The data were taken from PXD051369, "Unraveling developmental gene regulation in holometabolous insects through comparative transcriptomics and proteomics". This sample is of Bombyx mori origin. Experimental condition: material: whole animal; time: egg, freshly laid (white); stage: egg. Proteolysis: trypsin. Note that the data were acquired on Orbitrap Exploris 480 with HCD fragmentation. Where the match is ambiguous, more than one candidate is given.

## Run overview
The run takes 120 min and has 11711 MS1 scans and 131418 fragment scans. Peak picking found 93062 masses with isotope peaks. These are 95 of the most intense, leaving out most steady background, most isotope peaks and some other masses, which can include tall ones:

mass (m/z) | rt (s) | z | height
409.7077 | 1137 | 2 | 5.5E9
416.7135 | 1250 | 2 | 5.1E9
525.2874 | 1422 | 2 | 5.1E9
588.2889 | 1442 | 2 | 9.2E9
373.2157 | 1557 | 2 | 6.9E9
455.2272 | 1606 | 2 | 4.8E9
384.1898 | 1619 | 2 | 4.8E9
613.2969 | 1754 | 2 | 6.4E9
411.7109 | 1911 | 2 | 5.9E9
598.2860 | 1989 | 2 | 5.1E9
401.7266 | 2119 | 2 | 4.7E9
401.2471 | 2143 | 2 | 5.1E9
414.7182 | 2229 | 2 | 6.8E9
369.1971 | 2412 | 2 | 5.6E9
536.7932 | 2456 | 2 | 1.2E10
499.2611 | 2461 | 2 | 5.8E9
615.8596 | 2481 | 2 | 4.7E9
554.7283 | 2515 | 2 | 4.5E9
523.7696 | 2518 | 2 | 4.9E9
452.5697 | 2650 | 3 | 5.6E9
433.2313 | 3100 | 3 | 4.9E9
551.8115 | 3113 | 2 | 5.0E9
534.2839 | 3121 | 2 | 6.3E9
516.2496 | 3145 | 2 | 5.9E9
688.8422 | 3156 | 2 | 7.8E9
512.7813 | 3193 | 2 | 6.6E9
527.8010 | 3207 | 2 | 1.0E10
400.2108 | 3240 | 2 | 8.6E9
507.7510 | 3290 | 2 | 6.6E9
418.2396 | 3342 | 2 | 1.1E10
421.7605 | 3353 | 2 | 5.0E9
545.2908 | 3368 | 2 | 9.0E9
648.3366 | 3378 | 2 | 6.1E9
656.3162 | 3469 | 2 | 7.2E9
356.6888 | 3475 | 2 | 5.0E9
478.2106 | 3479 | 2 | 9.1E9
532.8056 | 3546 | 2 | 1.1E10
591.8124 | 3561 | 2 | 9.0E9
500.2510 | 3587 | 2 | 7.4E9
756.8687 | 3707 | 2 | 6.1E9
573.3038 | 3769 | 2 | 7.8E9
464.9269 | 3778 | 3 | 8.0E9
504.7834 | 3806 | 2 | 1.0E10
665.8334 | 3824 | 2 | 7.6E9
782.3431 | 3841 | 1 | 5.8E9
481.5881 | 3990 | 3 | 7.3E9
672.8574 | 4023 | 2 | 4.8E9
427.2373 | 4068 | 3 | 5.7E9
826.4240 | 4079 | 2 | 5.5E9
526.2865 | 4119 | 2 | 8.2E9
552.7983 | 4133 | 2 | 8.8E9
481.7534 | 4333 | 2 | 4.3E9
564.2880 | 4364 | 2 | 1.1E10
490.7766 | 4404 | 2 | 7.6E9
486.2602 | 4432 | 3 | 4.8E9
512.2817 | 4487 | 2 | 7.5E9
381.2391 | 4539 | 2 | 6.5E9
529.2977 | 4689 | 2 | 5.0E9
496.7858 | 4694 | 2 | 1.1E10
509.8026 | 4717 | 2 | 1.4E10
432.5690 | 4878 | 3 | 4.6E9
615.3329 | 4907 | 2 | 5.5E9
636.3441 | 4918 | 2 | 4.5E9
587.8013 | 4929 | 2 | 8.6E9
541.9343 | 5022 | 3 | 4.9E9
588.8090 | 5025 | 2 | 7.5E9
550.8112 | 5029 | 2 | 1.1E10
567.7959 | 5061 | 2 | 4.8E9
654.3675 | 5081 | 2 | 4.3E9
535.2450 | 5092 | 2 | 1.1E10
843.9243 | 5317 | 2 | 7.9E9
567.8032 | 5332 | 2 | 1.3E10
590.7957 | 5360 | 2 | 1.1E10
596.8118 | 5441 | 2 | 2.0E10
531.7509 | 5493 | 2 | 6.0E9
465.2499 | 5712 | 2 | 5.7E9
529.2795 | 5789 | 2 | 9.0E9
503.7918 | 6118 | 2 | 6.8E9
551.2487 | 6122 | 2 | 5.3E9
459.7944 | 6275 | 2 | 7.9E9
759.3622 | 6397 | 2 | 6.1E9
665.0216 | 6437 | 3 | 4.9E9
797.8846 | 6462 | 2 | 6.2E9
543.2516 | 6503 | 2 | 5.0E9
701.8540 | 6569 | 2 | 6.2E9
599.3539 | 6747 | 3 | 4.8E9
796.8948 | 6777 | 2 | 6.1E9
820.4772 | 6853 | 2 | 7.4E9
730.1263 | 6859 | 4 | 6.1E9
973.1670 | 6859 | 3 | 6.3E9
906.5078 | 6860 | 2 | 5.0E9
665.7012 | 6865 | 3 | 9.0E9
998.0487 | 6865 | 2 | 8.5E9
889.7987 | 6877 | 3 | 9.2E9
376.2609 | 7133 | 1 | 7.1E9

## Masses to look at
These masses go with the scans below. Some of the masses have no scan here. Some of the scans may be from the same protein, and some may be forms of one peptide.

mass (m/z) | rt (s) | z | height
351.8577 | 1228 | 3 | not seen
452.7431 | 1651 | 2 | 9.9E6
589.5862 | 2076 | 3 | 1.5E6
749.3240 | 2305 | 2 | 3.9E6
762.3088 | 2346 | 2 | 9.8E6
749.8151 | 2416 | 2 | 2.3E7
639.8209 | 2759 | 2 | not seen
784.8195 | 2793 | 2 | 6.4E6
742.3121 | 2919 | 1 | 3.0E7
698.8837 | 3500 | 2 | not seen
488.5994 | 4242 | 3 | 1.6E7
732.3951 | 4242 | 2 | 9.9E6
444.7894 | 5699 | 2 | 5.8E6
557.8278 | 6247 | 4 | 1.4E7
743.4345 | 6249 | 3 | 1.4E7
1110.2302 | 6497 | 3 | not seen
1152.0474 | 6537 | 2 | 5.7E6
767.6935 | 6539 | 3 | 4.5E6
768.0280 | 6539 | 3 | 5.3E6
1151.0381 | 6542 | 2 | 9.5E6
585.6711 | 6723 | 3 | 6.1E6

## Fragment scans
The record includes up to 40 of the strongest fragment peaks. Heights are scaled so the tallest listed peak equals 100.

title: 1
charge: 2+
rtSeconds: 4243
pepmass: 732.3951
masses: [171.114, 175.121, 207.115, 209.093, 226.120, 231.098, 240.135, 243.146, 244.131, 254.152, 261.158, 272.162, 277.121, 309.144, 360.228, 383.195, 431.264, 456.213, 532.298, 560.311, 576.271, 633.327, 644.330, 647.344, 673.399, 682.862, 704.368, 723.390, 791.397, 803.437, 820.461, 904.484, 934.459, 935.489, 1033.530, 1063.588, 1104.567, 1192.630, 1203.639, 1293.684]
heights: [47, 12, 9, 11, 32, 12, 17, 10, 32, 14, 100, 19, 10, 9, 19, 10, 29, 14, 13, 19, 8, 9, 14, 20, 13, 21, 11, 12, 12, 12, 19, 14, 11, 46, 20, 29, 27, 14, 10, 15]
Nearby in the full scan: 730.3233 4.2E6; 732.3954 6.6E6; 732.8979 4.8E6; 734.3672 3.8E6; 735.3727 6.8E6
Peptide matches:
#1 VATEKDFLEAVNK (confidence 0.99)
Source protein: 26S proteasome regulatory subunit 7 (101744256, A0A8R1WIX3)
Assigned peaks:
b2: 171.114
TE internal: 231.098
y2-H2O: 243.146
y2-NH3: 244.131
b3-H2O: 254.152
y2: 261.158
b3: 272.162
y3: 360.228
b4-H2O: 383.195
y4: 431.264
y9^2: 532.298
y5: 560.311
b6: 644.330
y11^2: 647.344
y6: 673.399
y12^2: 682.862
parent-H2O^2: 723.390
b7: 791.397
y7-NH3: 803.437
y7: 820.461
b8: 904.484
y8: 935.489
b9: 1033.530
y9: 1063.588
b10: 1104.567
y10: 1192.630
b11: 1203.639
y11: 1293.684

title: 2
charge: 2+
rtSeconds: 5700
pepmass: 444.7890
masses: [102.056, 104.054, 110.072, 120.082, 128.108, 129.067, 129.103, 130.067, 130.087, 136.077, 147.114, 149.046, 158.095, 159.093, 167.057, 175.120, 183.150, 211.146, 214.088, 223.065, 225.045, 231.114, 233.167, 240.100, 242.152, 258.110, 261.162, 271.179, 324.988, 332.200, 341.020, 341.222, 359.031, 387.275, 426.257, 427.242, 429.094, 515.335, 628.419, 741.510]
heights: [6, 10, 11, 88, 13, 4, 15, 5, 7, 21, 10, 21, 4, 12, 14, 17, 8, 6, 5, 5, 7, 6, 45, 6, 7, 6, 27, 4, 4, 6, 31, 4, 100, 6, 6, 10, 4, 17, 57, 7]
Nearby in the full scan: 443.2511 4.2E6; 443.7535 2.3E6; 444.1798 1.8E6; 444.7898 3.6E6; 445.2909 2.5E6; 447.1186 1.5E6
Peptide matches:
#1 FILQVIR (confidence 0.98)
Source protein: Non-lysosomal glucosylceramidase (A0A8R2G9V3)
Assigned peaks:
imm(F): 120.082
y1-NH3: 158.095
y1: 175.120
a2: 233.167
LQ internal: 242.152
b2: 261.162
y2-NH3: 271.179
LQV internal: 341.222
y3: 387.275
y4: 515.335
y5: 628.419
y6: 741.510

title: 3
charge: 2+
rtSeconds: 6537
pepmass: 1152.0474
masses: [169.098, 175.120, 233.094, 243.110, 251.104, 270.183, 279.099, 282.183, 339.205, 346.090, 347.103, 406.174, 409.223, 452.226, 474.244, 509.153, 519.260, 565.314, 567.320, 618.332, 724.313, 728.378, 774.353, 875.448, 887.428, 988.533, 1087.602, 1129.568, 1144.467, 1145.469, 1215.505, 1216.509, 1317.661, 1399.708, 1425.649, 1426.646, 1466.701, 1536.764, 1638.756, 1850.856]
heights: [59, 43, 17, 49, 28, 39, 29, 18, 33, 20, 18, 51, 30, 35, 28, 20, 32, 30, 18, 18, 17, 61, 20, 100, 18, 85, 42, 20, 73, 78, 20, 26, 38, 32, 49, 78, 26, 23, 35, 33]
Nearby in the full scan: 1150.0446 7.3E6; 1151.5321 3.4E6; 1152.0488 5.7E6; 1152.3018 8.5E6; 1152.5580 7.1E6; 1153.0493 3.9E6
Peptide matches:
#1 GVIIC[Carbamidomethyl]EGFPLAPC[Carbamidomethyl]YSGC[Carbamidomethyl]IC[Carbamidomethyl]K as its M+2 isotope (confidence 0.85)
Source protein: EGF-like domain-containing protein (A0A8R2QS72)
Assigned peaks:
b3: 270.183
y6: 724.313
y9: 1144.467
y9 13C: 1145.469
y10: 1215.505
y10 13C: 1216.509
y12: 1425.649
y12 13C: 1426.646

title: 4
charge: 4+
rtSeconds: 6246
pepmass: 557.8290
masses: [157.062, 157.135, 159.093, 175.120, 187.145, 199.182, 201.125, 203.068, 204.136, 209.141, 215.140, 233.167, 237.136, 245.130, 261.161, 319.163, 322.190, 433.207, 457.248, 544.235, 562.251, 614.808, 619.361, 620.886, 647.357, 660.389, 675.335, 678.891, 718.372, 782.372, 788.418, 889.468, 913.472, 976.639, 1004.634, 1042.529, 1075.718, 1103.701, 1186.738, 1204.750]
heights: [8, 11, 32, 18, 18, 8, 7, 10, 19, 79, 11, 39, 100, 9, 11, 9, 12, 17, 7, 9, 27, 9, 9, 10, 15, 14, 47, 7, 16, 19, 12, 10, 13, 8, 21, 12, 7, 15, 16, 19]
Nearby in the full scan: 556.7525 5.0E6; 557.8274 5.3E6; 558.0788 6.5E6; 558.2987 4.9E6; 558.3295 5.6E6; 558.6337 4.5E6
Peptide matches:
#1 HVPTLAVLRPGVVTILENDGK (confidence 0.99)
Source protein: F-ATPase delta subunit (100101165, Q1HQ34)
Assigned peaks:
TL-CO internal: 187.145
VT internal: 201.125
y2: 204.136
a2: 209.141
TL internal: 215.140
b2: 237.136
y3: 319.163
y4: 433.207
y5-H2O: 544.235
y5: 562.251
b6: 619.361
b12^2: 620.886
y6: 675.335
y7: 788.418
y8: 889.468

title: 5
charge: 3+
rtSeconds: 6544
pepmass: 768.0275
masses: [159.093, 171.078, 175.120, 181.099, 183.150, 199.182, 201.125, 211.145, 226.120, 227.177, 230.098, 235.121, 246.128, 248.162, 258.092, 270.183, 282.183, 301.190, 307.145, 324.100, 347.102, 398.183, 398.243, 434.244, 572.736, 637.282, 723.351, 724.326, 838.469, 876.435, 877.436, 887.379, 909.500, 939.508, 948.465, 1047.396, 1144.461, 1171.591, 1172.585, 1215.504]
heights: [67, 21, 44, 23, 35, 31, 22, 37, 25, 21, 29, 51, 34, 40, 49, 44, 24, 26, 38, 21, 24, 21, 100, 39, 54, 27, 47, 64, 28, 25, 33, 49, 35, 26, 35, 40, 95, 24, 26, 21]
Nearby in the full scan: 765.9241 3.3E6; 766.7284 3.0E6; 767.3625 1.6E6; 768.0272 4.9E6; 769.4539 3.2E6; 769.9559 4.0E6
Peptide matches:
#1 GVIIC[Carbamidomethyl]EGFPLAPC[Carbamidomethyl]YSGC[Carbamidomethyl]IC[Carbamidomethyl]K as its M+1 isotope (confidence 0.90)
Source protein: EGF-like domain-containing protein (A0A8R2QS72)
Assigned peaks:
b3: 270.183
PLA internal: 282.183
y2: 307.145
C[Carbamidomethyl]EG internal: 347.102
y9^2: 572.736
y5: 637.282
b8: 876.435
b8 13C: 877.436
y7: 887.379
y9: 1144.461
y10: 1215.504

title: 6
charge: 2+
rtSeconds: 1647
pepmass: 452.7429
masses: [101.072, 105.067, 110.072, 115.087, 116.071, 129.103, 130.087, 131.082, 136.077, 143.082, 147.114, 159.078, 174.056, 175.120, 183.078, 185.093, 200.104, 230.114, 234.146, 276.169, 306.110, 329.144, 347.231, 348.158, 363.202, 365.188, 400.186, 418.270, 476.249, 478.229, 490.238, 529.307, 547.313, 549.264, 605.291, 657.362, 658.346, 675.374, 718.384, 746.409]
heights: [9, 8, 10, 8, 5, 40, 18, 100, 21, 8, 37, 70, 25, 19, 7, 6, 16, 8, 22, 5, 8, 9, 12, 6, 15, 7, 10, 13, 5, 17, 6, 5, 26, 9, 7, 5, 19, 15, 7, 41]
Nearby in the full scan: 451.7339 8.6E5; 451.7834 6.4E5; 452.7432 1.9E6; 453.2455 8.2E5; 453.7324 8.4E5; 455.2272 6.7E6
Peptide matches:
#1 SAAQEALSK (confidence 0.99)
Source protein: F-ATPase delta subunit (100101165, Q1HQ34)
Assigned peaks:
imm(Q): 101.072
AA-CO internal: 115.087
y1-H2O: 129.103
y1-NH3: 130.087
a2: 131.082
AA internal: 143.082
y1: 147.114
b2: 159.078
AQ internal: 200.104
b3: 230.114
y2: 234.146
y3: 347.231
AAQE internal: 400.186
y4: 418.270
y5-H2O: 529.307
y5: 547.313
y6-H2O: 657.362
y6-NH3: 658.346
y6: 675.374
y7: 746.409

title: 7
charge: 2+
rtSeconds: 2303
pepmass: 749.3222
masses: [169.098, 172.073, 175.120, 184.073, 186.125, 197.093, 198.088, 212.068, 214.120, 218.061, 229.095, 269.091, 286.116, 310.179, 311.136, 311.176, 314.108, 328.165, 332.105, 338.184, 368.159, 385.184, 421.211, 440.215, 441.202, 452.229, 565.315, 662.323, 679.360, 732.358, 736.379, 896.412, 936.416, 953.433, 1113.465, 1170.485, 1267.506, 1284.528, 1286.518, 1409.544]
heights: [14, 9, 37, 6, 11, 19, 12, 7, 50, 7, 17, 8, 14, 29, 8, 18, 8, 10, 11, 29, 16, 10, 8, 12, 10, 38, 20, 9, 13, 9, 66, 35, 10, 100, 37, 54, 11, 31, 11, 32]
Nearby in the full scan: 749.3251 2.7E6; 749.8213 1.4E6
Peptide matches:
#1 VNNGC[Carbamidomethyl]GC[Carbamidomethyl]GNLNYR (confidence 0.99)
Source protein: Chorion early B (BmCho-22, A0A0K2S2S6)
Assigned peaks:
NG internal: 172.073
y1: 175.120
a2: 186.125
b2-NH3: 197.093
b2: 214.120
GC[Carbamidomethyl] internal: 218.061
NN internal: 229.095
NNG internal: 286.116
b3-NH3: 311.136
b3: 328.165
NGC[Carbamidomethyl] internal: 332.105
y2: 338.184
b4-NH3: 368.159
b4: 385.184
y3: 452.229
y4: 565.315
y5: 679.360
y6: 736.379
y7: 896.412
y8: 953.433
y9: 1113.465
y10: 1170.485
y11-NH3: 1267.506
y11: 1284.528

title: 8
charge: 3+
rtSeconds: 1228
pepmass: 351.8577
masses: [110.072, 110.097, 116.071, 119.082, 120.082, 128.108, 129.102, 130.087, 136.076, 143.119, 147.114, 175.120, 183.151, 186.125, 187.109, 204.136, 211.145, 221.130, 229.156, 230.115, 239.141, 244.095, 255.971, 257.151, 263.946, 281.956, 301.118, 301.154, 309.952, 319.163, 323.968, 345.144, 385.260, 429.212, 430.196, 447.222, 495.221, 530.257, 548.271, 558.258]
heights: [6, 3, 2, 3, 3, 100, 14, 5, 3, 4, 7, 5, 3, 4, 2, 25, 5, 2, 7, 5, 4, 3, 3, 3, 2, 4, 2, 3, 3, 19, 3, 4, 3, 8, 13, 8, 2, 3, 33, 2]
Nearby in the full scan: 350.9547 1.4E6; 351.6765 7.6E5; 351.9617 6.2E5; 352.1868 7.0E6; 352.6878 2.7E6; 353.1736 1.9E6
Peptide matches:
#1 TGTRSMSKGK as its M+1 isotope (confidence 0.25)
Assigned peaks:
y1-H2O: 129.102
y1-NH3: 130.087
y1: 147.114
y2-H2O: 186.125
y2-NH3: 187.109
y2: 204.136

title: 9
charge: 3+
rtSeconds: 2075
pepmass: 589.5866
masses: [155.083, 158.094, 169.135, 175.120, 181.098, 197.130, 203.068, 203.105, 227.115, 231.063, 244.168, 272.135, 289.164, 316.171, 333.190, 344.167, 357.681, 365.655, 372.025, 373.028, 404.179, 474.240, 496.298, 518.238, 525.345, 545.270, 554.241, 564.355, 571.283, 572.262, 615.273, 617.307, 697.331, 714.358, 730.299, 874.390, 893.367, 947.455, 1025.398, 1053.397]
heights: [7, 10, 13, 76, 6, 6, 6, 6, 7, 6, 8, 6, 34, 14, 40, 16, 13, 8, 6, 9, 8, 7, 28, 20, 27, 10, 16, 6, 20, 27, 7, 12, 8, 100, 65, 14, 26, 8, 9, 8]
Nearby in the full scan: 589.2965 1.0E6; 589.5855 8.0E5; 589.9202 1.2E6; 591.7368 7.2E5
Peptide matches:
#1 SRC[Carbamidomethyl]PNDYC[Carbamidomethyl]PVNDNR (confidence 0.99)
Source protein: EGF-like domain-containing protein (A0A8R2QS72)
Assigned peaks:
y1-NH3: 158.094
PV-CO internal: 169.135
y1: 175.120
PV internal: 197.130
b2-NH3: 227.115
y2-NH3: 272.135
y2: 289.164
y6^2: 357.681
b6^2: 365.655
b3: 404.179
y4: 518.238
b5: 615.273
y5: 617.307
y6-NH3: 697.331
y6: 714.358
b6: 730.299
y7: 874.390
b7: 893.367
a8: 1025.398
b8: 1053.397

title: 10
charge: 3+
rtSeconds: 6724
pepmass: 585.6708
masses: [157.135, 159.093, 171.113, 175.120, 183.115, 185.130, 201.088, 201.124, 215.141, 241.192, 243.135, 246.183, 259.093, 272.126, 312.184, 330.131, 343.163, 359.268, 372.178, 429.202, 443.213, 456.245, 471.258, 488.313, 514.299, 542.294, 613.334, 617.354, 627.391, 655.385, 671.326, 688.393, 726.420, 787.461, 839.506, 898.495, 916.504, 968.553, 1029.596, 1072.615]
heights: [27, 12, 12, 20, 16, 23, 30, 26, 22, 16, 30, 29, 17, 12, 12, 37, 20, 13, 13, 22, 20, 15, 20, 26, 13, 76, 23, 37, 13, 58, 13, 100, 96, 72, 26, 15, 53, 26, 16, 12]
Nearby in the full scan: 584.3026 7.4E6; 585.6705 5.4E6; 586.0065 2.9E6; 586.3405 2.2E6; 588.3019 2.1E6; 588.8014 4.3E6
Peptide matches:
#1 AKAEAAIALEVAEEIVK (confidence 0.99)
Source protein: F-ATPase delta subunit (100101165, Q1HQ34)
Assigned peaks:
AI-CO internal: 157.135
VA internal: 171.113
b2-NH3: 183.115
AI internal: 185.130
AE internal: 201.088
LE-CO internal: 215.141
LE internal: 243.135
y2: 246.183
EE internal: 259.093
AEA internal: 272.126
AEE internal: 330.131
AEAA internal: 343.163
y3: 359.268
EEI internal: 372.178
EVAE internal: 429.202
b5: 471.258
y4: 488.313
a6: 514.299
b6: 542.294
y5: 617.354
a7: 627.391
b7: 655.385
y6: 688.393
b8: 726.420
y7: 787.461
b9: 839.506
y8-H2O: 898.495
y8: 916.504
b10: 968.553
y9: 1029.596

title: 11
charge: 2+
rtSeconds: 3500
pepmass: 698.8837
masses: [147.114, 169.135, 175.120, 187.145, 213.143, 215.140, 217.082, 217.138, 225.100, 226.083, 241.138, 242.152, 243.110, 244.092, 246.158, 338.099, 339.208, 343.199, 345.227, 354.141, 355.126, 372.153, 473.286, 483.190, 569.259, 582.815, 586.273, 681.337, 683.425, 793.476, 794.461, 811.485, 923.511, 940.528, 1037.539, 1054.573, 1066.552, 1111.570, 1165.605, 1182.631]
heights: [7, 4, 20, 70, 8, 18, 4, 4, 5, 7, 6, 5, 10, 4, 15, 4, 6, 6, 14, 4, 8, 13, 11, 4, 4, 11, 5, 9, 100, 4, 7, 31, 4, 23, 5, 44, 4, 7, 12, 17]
Peptide matches:
#1 TLQNEQPLQVAR (confidence 0.99)
Source protein: 26S proteasome regulatory subunit 7 (101744256, A0A8R1WIX3)
Assigned peaks:
y1: 175.120
a2: 187.145
b2: 215.140
LQ internal: 242.152
QN internal: 243.110
y2: 246.158
QPL internal: 339.208
b3: 343.199
y3: 345.227
QNE-H2O internal: 354.141
QNE internal: 372.153
y4: 473.286
b5-NH3: 569.259
y10-H2O^2: 582.815
y6: 683.425
y7-NH3: 794.461
y7: 811.485
y8: 940.528
y9-NH3: 1037.539
y9: 1054.573
y10-NH3: 1165.605
y10: 1182.631

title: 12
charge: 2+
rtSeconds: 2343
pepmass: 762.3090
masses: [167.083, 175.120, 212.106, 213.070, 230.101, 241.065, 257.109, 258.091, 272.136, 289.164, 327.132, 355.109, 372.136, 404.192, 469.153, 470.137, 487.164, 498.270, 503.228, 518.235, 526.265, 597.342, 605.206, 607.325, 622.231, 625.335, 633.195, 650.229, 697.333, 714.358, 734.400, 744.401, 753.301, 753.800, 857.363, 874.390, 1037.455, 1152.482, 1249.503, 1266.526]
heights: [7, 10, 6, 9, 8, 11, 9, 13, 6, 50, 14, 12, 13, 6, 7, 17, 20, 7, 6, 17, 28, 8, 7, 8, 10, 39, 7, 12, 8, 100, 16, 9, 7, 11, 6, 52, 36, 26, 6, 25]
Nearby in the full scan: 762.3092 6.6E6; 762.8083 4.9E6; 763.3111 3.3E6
Compared with scan 9, the neutral mass is about 243.13 Da lighter. The peaks in common include scan 9's y1, y2, y4, y6 and y7. Moved by the same mass: scan 9's b5 to 372.136 (b3 here), b6 to 487.164 (b4 here), b7 to 650.229 (b5 here).
Peptide matches:
#1 C[Carbamidomethyl]PNDYC[Carbamidomethyl]PVNDNR (confidence 0.99)
Source protein: EGF-like domain-containing protein (A0A8R2QS72)
Assigned peaks:
y1: 175.120
PN internal: 212.106
b2: 258.091
y2-NH3: 272.136
y2: 289.164
PND internal: 327.132
b3-NH3: 355.109
b3: 372.136
y3: 404.192
b4-H2O: 469.153
b4-NH3: 470.137
b4: 487.164
y4: 518.235
a5: 622.231
b5-NH3: 633.195
b5: 650.229
y6-NH3: 697.333
y6: 714.358
parent-H2O^2: 753.301
parent-NH3^2: 753.800
y7-NH3: 857.363
y7: 874.390
y8: 1037.455
y9: 1152.482
y10-NH3: 1249.503
y10: 1266.526

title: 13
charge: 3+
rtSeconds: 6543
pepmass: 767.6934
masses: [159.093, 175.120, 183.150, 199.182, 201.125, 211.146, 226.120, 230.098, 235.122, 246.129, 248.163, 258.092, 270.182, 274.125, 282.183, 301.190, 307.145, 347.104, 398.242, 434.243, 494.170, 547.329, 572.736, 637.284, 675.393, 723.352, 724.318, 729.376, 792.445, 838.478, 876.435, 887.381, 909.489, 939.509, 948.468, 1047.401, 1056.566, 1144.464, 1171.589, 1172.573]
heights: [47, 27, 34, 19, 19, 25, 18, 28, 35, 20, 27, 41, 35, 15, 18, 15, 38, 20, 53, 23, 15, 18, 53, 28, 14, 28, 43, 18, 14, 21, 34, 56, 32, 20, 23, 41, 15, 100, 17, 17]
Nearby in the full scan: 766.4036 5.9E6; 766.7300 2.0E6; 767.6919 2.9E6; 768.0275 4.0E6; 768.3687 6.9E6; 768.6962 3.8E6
Peptide matches:
#1 GVIIC[Carbamidomethyl]EGFPLAPC[Carbamidomethyl]YSGC[Carbamidomethyl]IC[Carbamidomethyl]K (confidence 0.90)
Source protein: EGF-like domain-containing protein (A0A8R2QS72)
Assigned peaks:
b3: 270.182
PLA internal: 282.183
y2: 307.145
C[Carbamidomethyl]EG internal: 347.104
C[Carbamidomethyl]EGF internal: 494.170
y9^2: 572.736
y5: 637.284
y6: 724.318
b8: 876.435
y7: 887.381
y9: 1144.464

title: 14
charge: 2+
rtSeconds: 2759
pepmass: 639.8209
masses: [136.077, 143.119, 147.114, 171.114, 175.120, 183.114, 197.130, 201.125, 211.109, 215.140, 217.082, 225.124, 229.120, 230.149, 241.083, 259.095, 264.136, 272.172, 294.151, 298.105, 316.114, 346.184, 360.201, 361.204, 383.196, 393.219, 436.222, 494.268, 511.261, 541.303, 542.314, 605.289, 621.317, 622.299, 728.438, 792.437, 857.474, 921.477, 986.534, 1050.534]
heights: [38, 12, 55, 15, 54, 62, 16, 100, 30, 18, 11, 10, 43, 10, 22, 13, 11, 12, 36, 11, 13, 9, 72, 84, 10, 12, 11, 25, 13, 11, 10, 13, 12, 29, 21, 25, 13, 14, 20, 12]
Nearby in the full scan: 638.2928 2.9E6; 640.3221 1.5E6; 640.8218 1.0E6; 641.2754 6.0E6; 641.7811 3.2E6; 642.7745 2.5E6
Peptide matches:
#1 EVEEGIQTVM[Oxidation]K (confidence 0.99)
Source protein: 26S proteasome regulatory subunit 7 (101744256, A0A8R1WIX3)
Assigned peaks:
y1: 147.114
a2: 201.125
b2-H2O: 211.109
b2: 229.120
y2-CH4SO: 230.149
y2: 294.151
EEG-H2O internal: 298.105
EEG internal: 316.114
y3: 393.219
y4: 494.268
y7-CH4SO: 728.438
y7: 792.437
y8-CH4SO: 857.474
y8: 921.477

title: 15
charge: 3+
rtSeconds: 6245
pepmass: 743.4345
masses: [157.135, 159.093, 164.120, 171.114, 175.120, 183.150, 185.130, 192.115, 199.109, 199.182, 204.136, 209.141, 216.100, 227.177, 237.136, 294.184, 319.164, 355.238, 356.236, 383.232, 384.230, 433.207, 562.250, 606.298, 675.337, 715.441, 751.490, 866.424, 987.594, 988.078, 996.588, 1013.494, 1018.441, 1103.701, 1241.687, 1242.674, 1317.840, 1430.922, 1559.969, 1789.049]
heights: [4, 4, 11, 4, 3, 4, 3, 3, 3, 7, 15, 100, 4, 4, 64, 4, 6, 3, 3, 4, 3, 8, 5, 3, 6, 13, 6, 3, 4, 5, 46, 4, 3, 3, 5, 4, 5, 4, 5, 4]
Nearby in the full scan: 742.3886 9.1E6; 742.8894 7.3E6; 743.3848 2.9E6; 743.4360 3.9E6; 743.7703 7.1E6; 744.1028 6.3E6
Same neutral mass as scan 4, in a different charge state and at about the same time. Recurring here: scan 4's b2, y2, y3, y4, y5 and y6.
Peptide matches:
#1 HVPTLAVLRPGVVTILENDGK (confidence 0.90)
Source protein: F-ATPase delta subunit (100101165, Q1HQ34)
Assigned peaks:
LA-CO internal: 157.135
AV internal: 171.114
LA internal: 185.130
PT internal: 199.109
IL-CO internal: 199.182
y2: 204.136
a2: 209.141
IL internal: 227.177
b2: 237.136
y3: 319.164
PTLA internal: 383.232
y4: 433.207
y5: 562.250
y6: 675.337
y19-NH3^2: 988.078
y19^2: 996.588
y12: 1241.687

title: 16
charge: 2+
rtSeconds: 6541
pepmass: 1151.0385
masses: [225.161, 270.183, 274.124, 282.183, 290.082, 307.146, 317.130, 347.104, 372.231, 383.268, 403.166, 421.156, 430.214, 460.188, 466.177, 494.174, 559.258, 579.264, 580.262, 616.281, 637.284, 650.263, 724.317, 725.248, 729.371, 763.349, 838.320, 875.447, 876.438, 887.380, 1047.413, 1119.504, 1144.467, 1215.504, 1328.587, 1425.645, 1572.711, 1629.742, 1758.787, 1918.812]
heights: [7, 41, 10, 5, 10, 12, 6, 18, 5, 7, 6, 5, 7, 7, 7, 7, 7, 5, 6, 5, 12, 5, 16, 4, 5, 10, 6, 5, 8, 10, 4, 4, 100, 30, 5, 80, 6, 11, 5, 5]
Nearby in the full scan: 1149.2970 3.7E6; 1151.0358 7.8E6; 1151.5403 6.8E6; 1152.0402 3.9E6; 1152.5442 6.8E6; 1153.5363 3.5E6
The same neutral mass as scan 13, at another charge and at about the same time. Shared peaks include that scan's b3, b8, y2, y5, y6, y7 and y9.
Peptide matches:
#1 GVIIC[Carbamidomethyl]EGFPLAPC[Carbamidomethyl]YSGC[Carbamidomethyl]IC[Carbamidomethyl]K (confidence 0.99)
Source protein: EGF-like domain-containing protein (A0A8R2QS72)
Assigned peaks:
b3: 270.183
IC[Carbamidomethyl] internal: 274.124
PLA internal: 282.183
C[Carbamidomethyl]E internal: 290.082
y2: 307.146
C[Carbamidomethyl]EG internal: 347.104
b4: 383.268
IC[Carbamidomethyl]E internal: 403.166
PC[Carbamidomethyl]Y internal: 421.156
IC[Carbamidomethyl]EG internal: 460.188
C[Carbamidomethyl]EGF internal: 494.174
y4: 580.262
y5: 637.284
y6: 724.317
PC[Carbamidomethyl]YSGC[Carbamidomethyl] internal: 725.248
b7: 729.371
b8: 876.438
y7: 887.380
y8: 1047.413
y9: 1144.467
y10: 1215.504
y11: 1328.587
y12: 1425.645
y13: 1572.711
y14: 1629.742
y15: 1758.787
y16: 1918.812

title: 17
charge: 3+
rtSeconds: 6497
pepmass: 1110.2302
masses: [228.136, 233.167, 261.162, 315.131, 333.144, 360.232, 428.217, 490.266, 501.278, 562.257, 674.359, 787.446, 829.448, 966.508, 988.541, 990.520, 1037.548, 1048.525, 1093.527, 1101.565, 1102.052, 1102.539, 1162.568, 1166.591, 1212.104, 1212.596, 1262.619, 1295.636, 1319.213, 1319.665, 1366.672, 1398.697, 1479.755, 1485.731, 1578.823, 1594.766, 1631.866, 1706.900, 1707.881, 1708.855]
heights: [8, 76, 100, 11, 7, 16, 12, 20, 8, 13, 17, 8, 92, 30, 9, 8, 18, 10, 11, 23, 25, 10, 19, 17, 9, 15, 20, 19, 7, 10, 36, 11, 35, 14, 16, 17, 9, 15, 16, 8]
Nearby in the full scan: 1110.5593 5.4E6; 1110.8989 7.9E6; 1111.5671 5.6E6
Peptide matches:
#1 IFVSSGTITVNDDSSVQVLAEEAHPLESIDR (confidence 0.99)
Source protein: F-ATPase delta subunit (100101165, Q1HQ34)
Assigned peaks:
VQ internal: 228.136
a2: 233.167
b2: 261.162
SSGT internal: 333.144
b3: 360.232
y4: 490.266
b7-H2O: 674.359
b8-H2O: 787.446
y7: 829.448
y8: 966.508
y18^2: 990.520
y9: 1037.548
y21^2: 1162.568
y10: 1166.591
y22^2: 1212.104
y22^2 13C: 1212.596
y23^2: 1262.619
y11: 1295.636
y12: 1366.672
y13: 1479.755
y14: 1578.823
y15: 1706.900

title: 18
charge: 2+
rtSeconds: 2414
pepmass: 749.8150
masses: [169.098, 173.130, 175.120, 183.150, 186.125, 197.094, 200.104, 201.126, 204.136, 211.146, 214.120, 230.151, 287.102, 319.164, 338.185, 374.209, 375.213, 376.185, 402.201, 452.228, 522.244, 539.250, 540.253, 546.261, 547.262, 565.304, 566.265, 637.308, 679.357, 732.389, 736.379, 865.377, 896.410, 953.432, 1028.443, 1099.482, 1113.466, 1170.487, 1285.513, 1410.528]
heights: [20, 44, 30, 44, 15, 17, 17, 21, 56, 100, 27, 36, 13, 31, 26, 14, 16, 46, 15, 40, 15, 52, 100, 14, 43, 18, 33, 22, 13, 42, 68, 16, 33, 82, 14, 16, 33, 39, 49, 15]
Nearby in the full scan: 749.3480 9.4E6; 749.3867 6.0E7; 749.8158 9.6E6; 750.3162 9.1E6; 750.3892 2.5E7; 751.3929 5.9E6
Compared with scan 7, this peptide measures about 0.99 Da heavier. Recurring here: scan 7's y2, y3, y5, y6, y7, y8, y9 and y10. Shifted by that mass: that scan's y11 to 1285.513.
Peptide matches:
#1 VNN[Deamidated]GC[Carbamidomethyl]GC[Carbamidomethyl]GNLNYR (confidence 0.99)
Source protein: Chorion early B (BmCho-22, A0A0K2S2S6)
Assigned peaks:
y1: 175.120
a2: 186.125
b2-NH3: 197.094
b2: 214.120
NN[Deamidated]G internal: 287.102
y2: 338.185
y3: 452.228
y5: 679.357
y6: 736.379
y7: 896.410
y8: 953.432
y9: 1113.466
y10: 1170.487
y11: 1285.513

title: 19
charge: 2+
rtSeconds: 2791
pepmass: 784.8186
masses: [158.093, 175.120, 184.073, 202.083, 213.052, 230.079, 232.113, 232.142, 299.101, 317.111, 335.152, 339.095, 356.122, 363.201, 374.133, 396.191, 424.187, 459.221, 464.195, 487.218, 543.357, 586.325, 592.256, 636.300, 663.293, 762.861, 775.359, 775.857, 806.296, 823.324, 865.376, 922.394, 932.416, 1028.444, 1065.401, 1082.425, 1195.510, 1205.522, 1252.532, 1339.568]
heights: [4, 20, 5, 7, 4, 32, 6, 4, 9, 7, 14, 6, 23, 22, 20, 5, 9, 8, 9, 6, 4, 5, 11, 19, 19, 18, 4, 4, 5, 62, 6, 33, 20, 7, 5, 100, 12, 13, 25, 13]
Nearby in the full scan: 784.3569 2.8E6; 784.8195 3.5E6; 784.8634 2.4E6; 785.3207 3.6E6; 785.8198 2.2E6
Peptide matches:
#1 NDSGIC[Carbamidomethyl]VC[Carbamidomethyl]AQEC[Carbamidomethyl]R (confidence 0.99)
Source protein: EGF-like domain-containing protein (A0A8R2QS72)
Assigned peaks:
y1-NH3: 158.093
y1: 175.120
a2: 202.083
b2-NH3: 213.052
b2: 230.079
b3-H2O: 299.101
b3: 317.111
y2: 335.152
b4-H2O: 356.122
b4: 374.133
a5: 459.221
y3: 464.195
b5: 487.218
y4: 592.256
y5: 663.293
y6-NH3: 806.296
y6: 823.324
y7: 922.394
y8-NH3: 1065.401
y8: 1082.425
y9: 1195.510
y10: 1252.532
y11: 1339.568

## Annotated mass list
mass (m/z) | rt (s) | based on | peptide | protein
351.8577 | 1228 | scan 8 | TGTRSMSKGK as its M+1 isotope (only a guess) | -
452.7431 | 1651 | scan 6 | SAAQEALSK | F-ATPase delta subunit (Q1HQ34)
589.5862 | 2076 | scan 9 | SRC[Carbamidomethyl]PNDYC[Carbamidomethyl]PVNDNR | EGF-like domain-containing protein (A0A8R2QS72)
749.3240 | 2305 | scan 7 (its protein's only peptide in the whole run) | VNNGC[Carbamidomethyl]GC[Carbamidomethyl]GNLNYR | BmCho-22 (rests on one peptide)
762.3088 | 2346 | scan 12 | C[Carbamidomethyl]PNDYC[Carbamidomethyl]PVNDNR | EGF-like domain-containing protein (A0A8R2QS72)
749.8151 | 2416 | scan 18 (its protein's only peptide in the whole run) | VNN[Deamidated]GC[Carbamidomethyl]GC[Carbamidomethyl]GNLNYR | BmCho-22 (rests on one peptide)
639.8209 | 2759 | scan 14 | EVEEGIQTVM[Oxidation]K | 26S proteasome regulatory subunit 7 (A0A8R1WIX3)
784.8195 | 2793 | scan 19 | NDSGIC[Carbamidomethyl]VC[Carbamidomethyl]AQEC[Carbamidomethyl]R | EGF-like domain-containing protein (A0A8R2QS72)
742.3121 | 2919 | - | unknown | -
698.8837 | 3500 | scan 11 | TLQNEQPLQVAR | 26S proteasome regulatory subunit 7 (A0A8R1WIX3)
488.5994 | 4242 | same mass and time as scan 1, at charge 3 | VATEKDFLEAVNK | 26S proteasome regulatory subunit 7 (A0A8R1WIX3)
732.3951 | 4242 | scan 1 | VATEKDFLEAVNK | 26S proteasome regulatory subunit 7 (A0A8R1WIX3)
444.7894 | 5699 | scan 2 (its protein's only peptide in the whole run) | FILQVIR | Non-lysosomal glucosylceramidase (A0A8R2G9V3) (rests on one peptide)
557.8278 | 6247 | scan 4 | HVPTLAVLRPGVVTILENDGK | F-ATPase delta subunit (Q1HQ34)
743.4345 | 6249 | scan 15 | HVPTLAVLRPGVVTILENDGK | F-ATPase delta subunit (Q1HQ34)
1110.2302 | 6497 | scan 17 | IFVSSGTITVNDDSSVQVLAEEAHPLESIDR | F-ATPase delta subunit (Q1HQ34)
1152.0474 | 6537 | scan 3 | GVIIC[Carbamidomethyl]EGFPLAPC[Carbamidomethyl]YSGC[Carbamidomethyl]IC[Carbamidomethyl]K as its M+2 isotope | EGF-like domain-containing protein (A0A8R2QS72)
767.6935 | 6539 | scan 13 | GVIIC[Carbamidomethyl]EGFPLAPC[Carbamidomethyl]YSGC[Carbamidomethyl]IC[Carbamidomethyl]K | EGF-like domain-containing protein (A0A8R2QS72)
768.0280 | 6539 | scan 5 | GVIIC[Carbamidomethyl]EGFPLAPC[Carbamidomethyl]YSGC[Carbamidomethyl]IC[Carbamidomethyl]K as its M+1 isotope | EGF-like domain-containing protein (A0A8R2QS72)
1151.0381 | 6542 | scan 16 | GVIIC[Carbamidomethyl]EGFPLAPC[Carbamidomethyl]YSGC[Carbamidomethyl]IC[Carbamidomethyl]K | EGF-like domain-containing protein (A0A8R2QS72)
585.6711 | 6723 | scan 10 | AKAEAAIALEVAEEIVK | F-ATPase delta subunit (Q1HQ34)

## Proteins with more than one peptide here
- Scans 1, 11 and 14: 3 peptides of 26S proteasome regulatory subunit 7 (101744256, A0A8R1WIX3). These scans cover residues 48-58, 87-98 and 404-416 of its 434 residues.
- Scans 3, 5, 9, 12, 13, 16 and 19: 4 peptides of EGF-like domain-containing protein (A0A8R2QS72). These scans cover residues 2272-2305 and 2377-2389 of its 2411 residues.
- Scans 4, 6, 10, 15 and 17: 4 peptides of F-ATPase delta subunit (100101165, Q1HQ34). These scans cover residues 65-85, 89-128 and 141-157 of its 161 residues.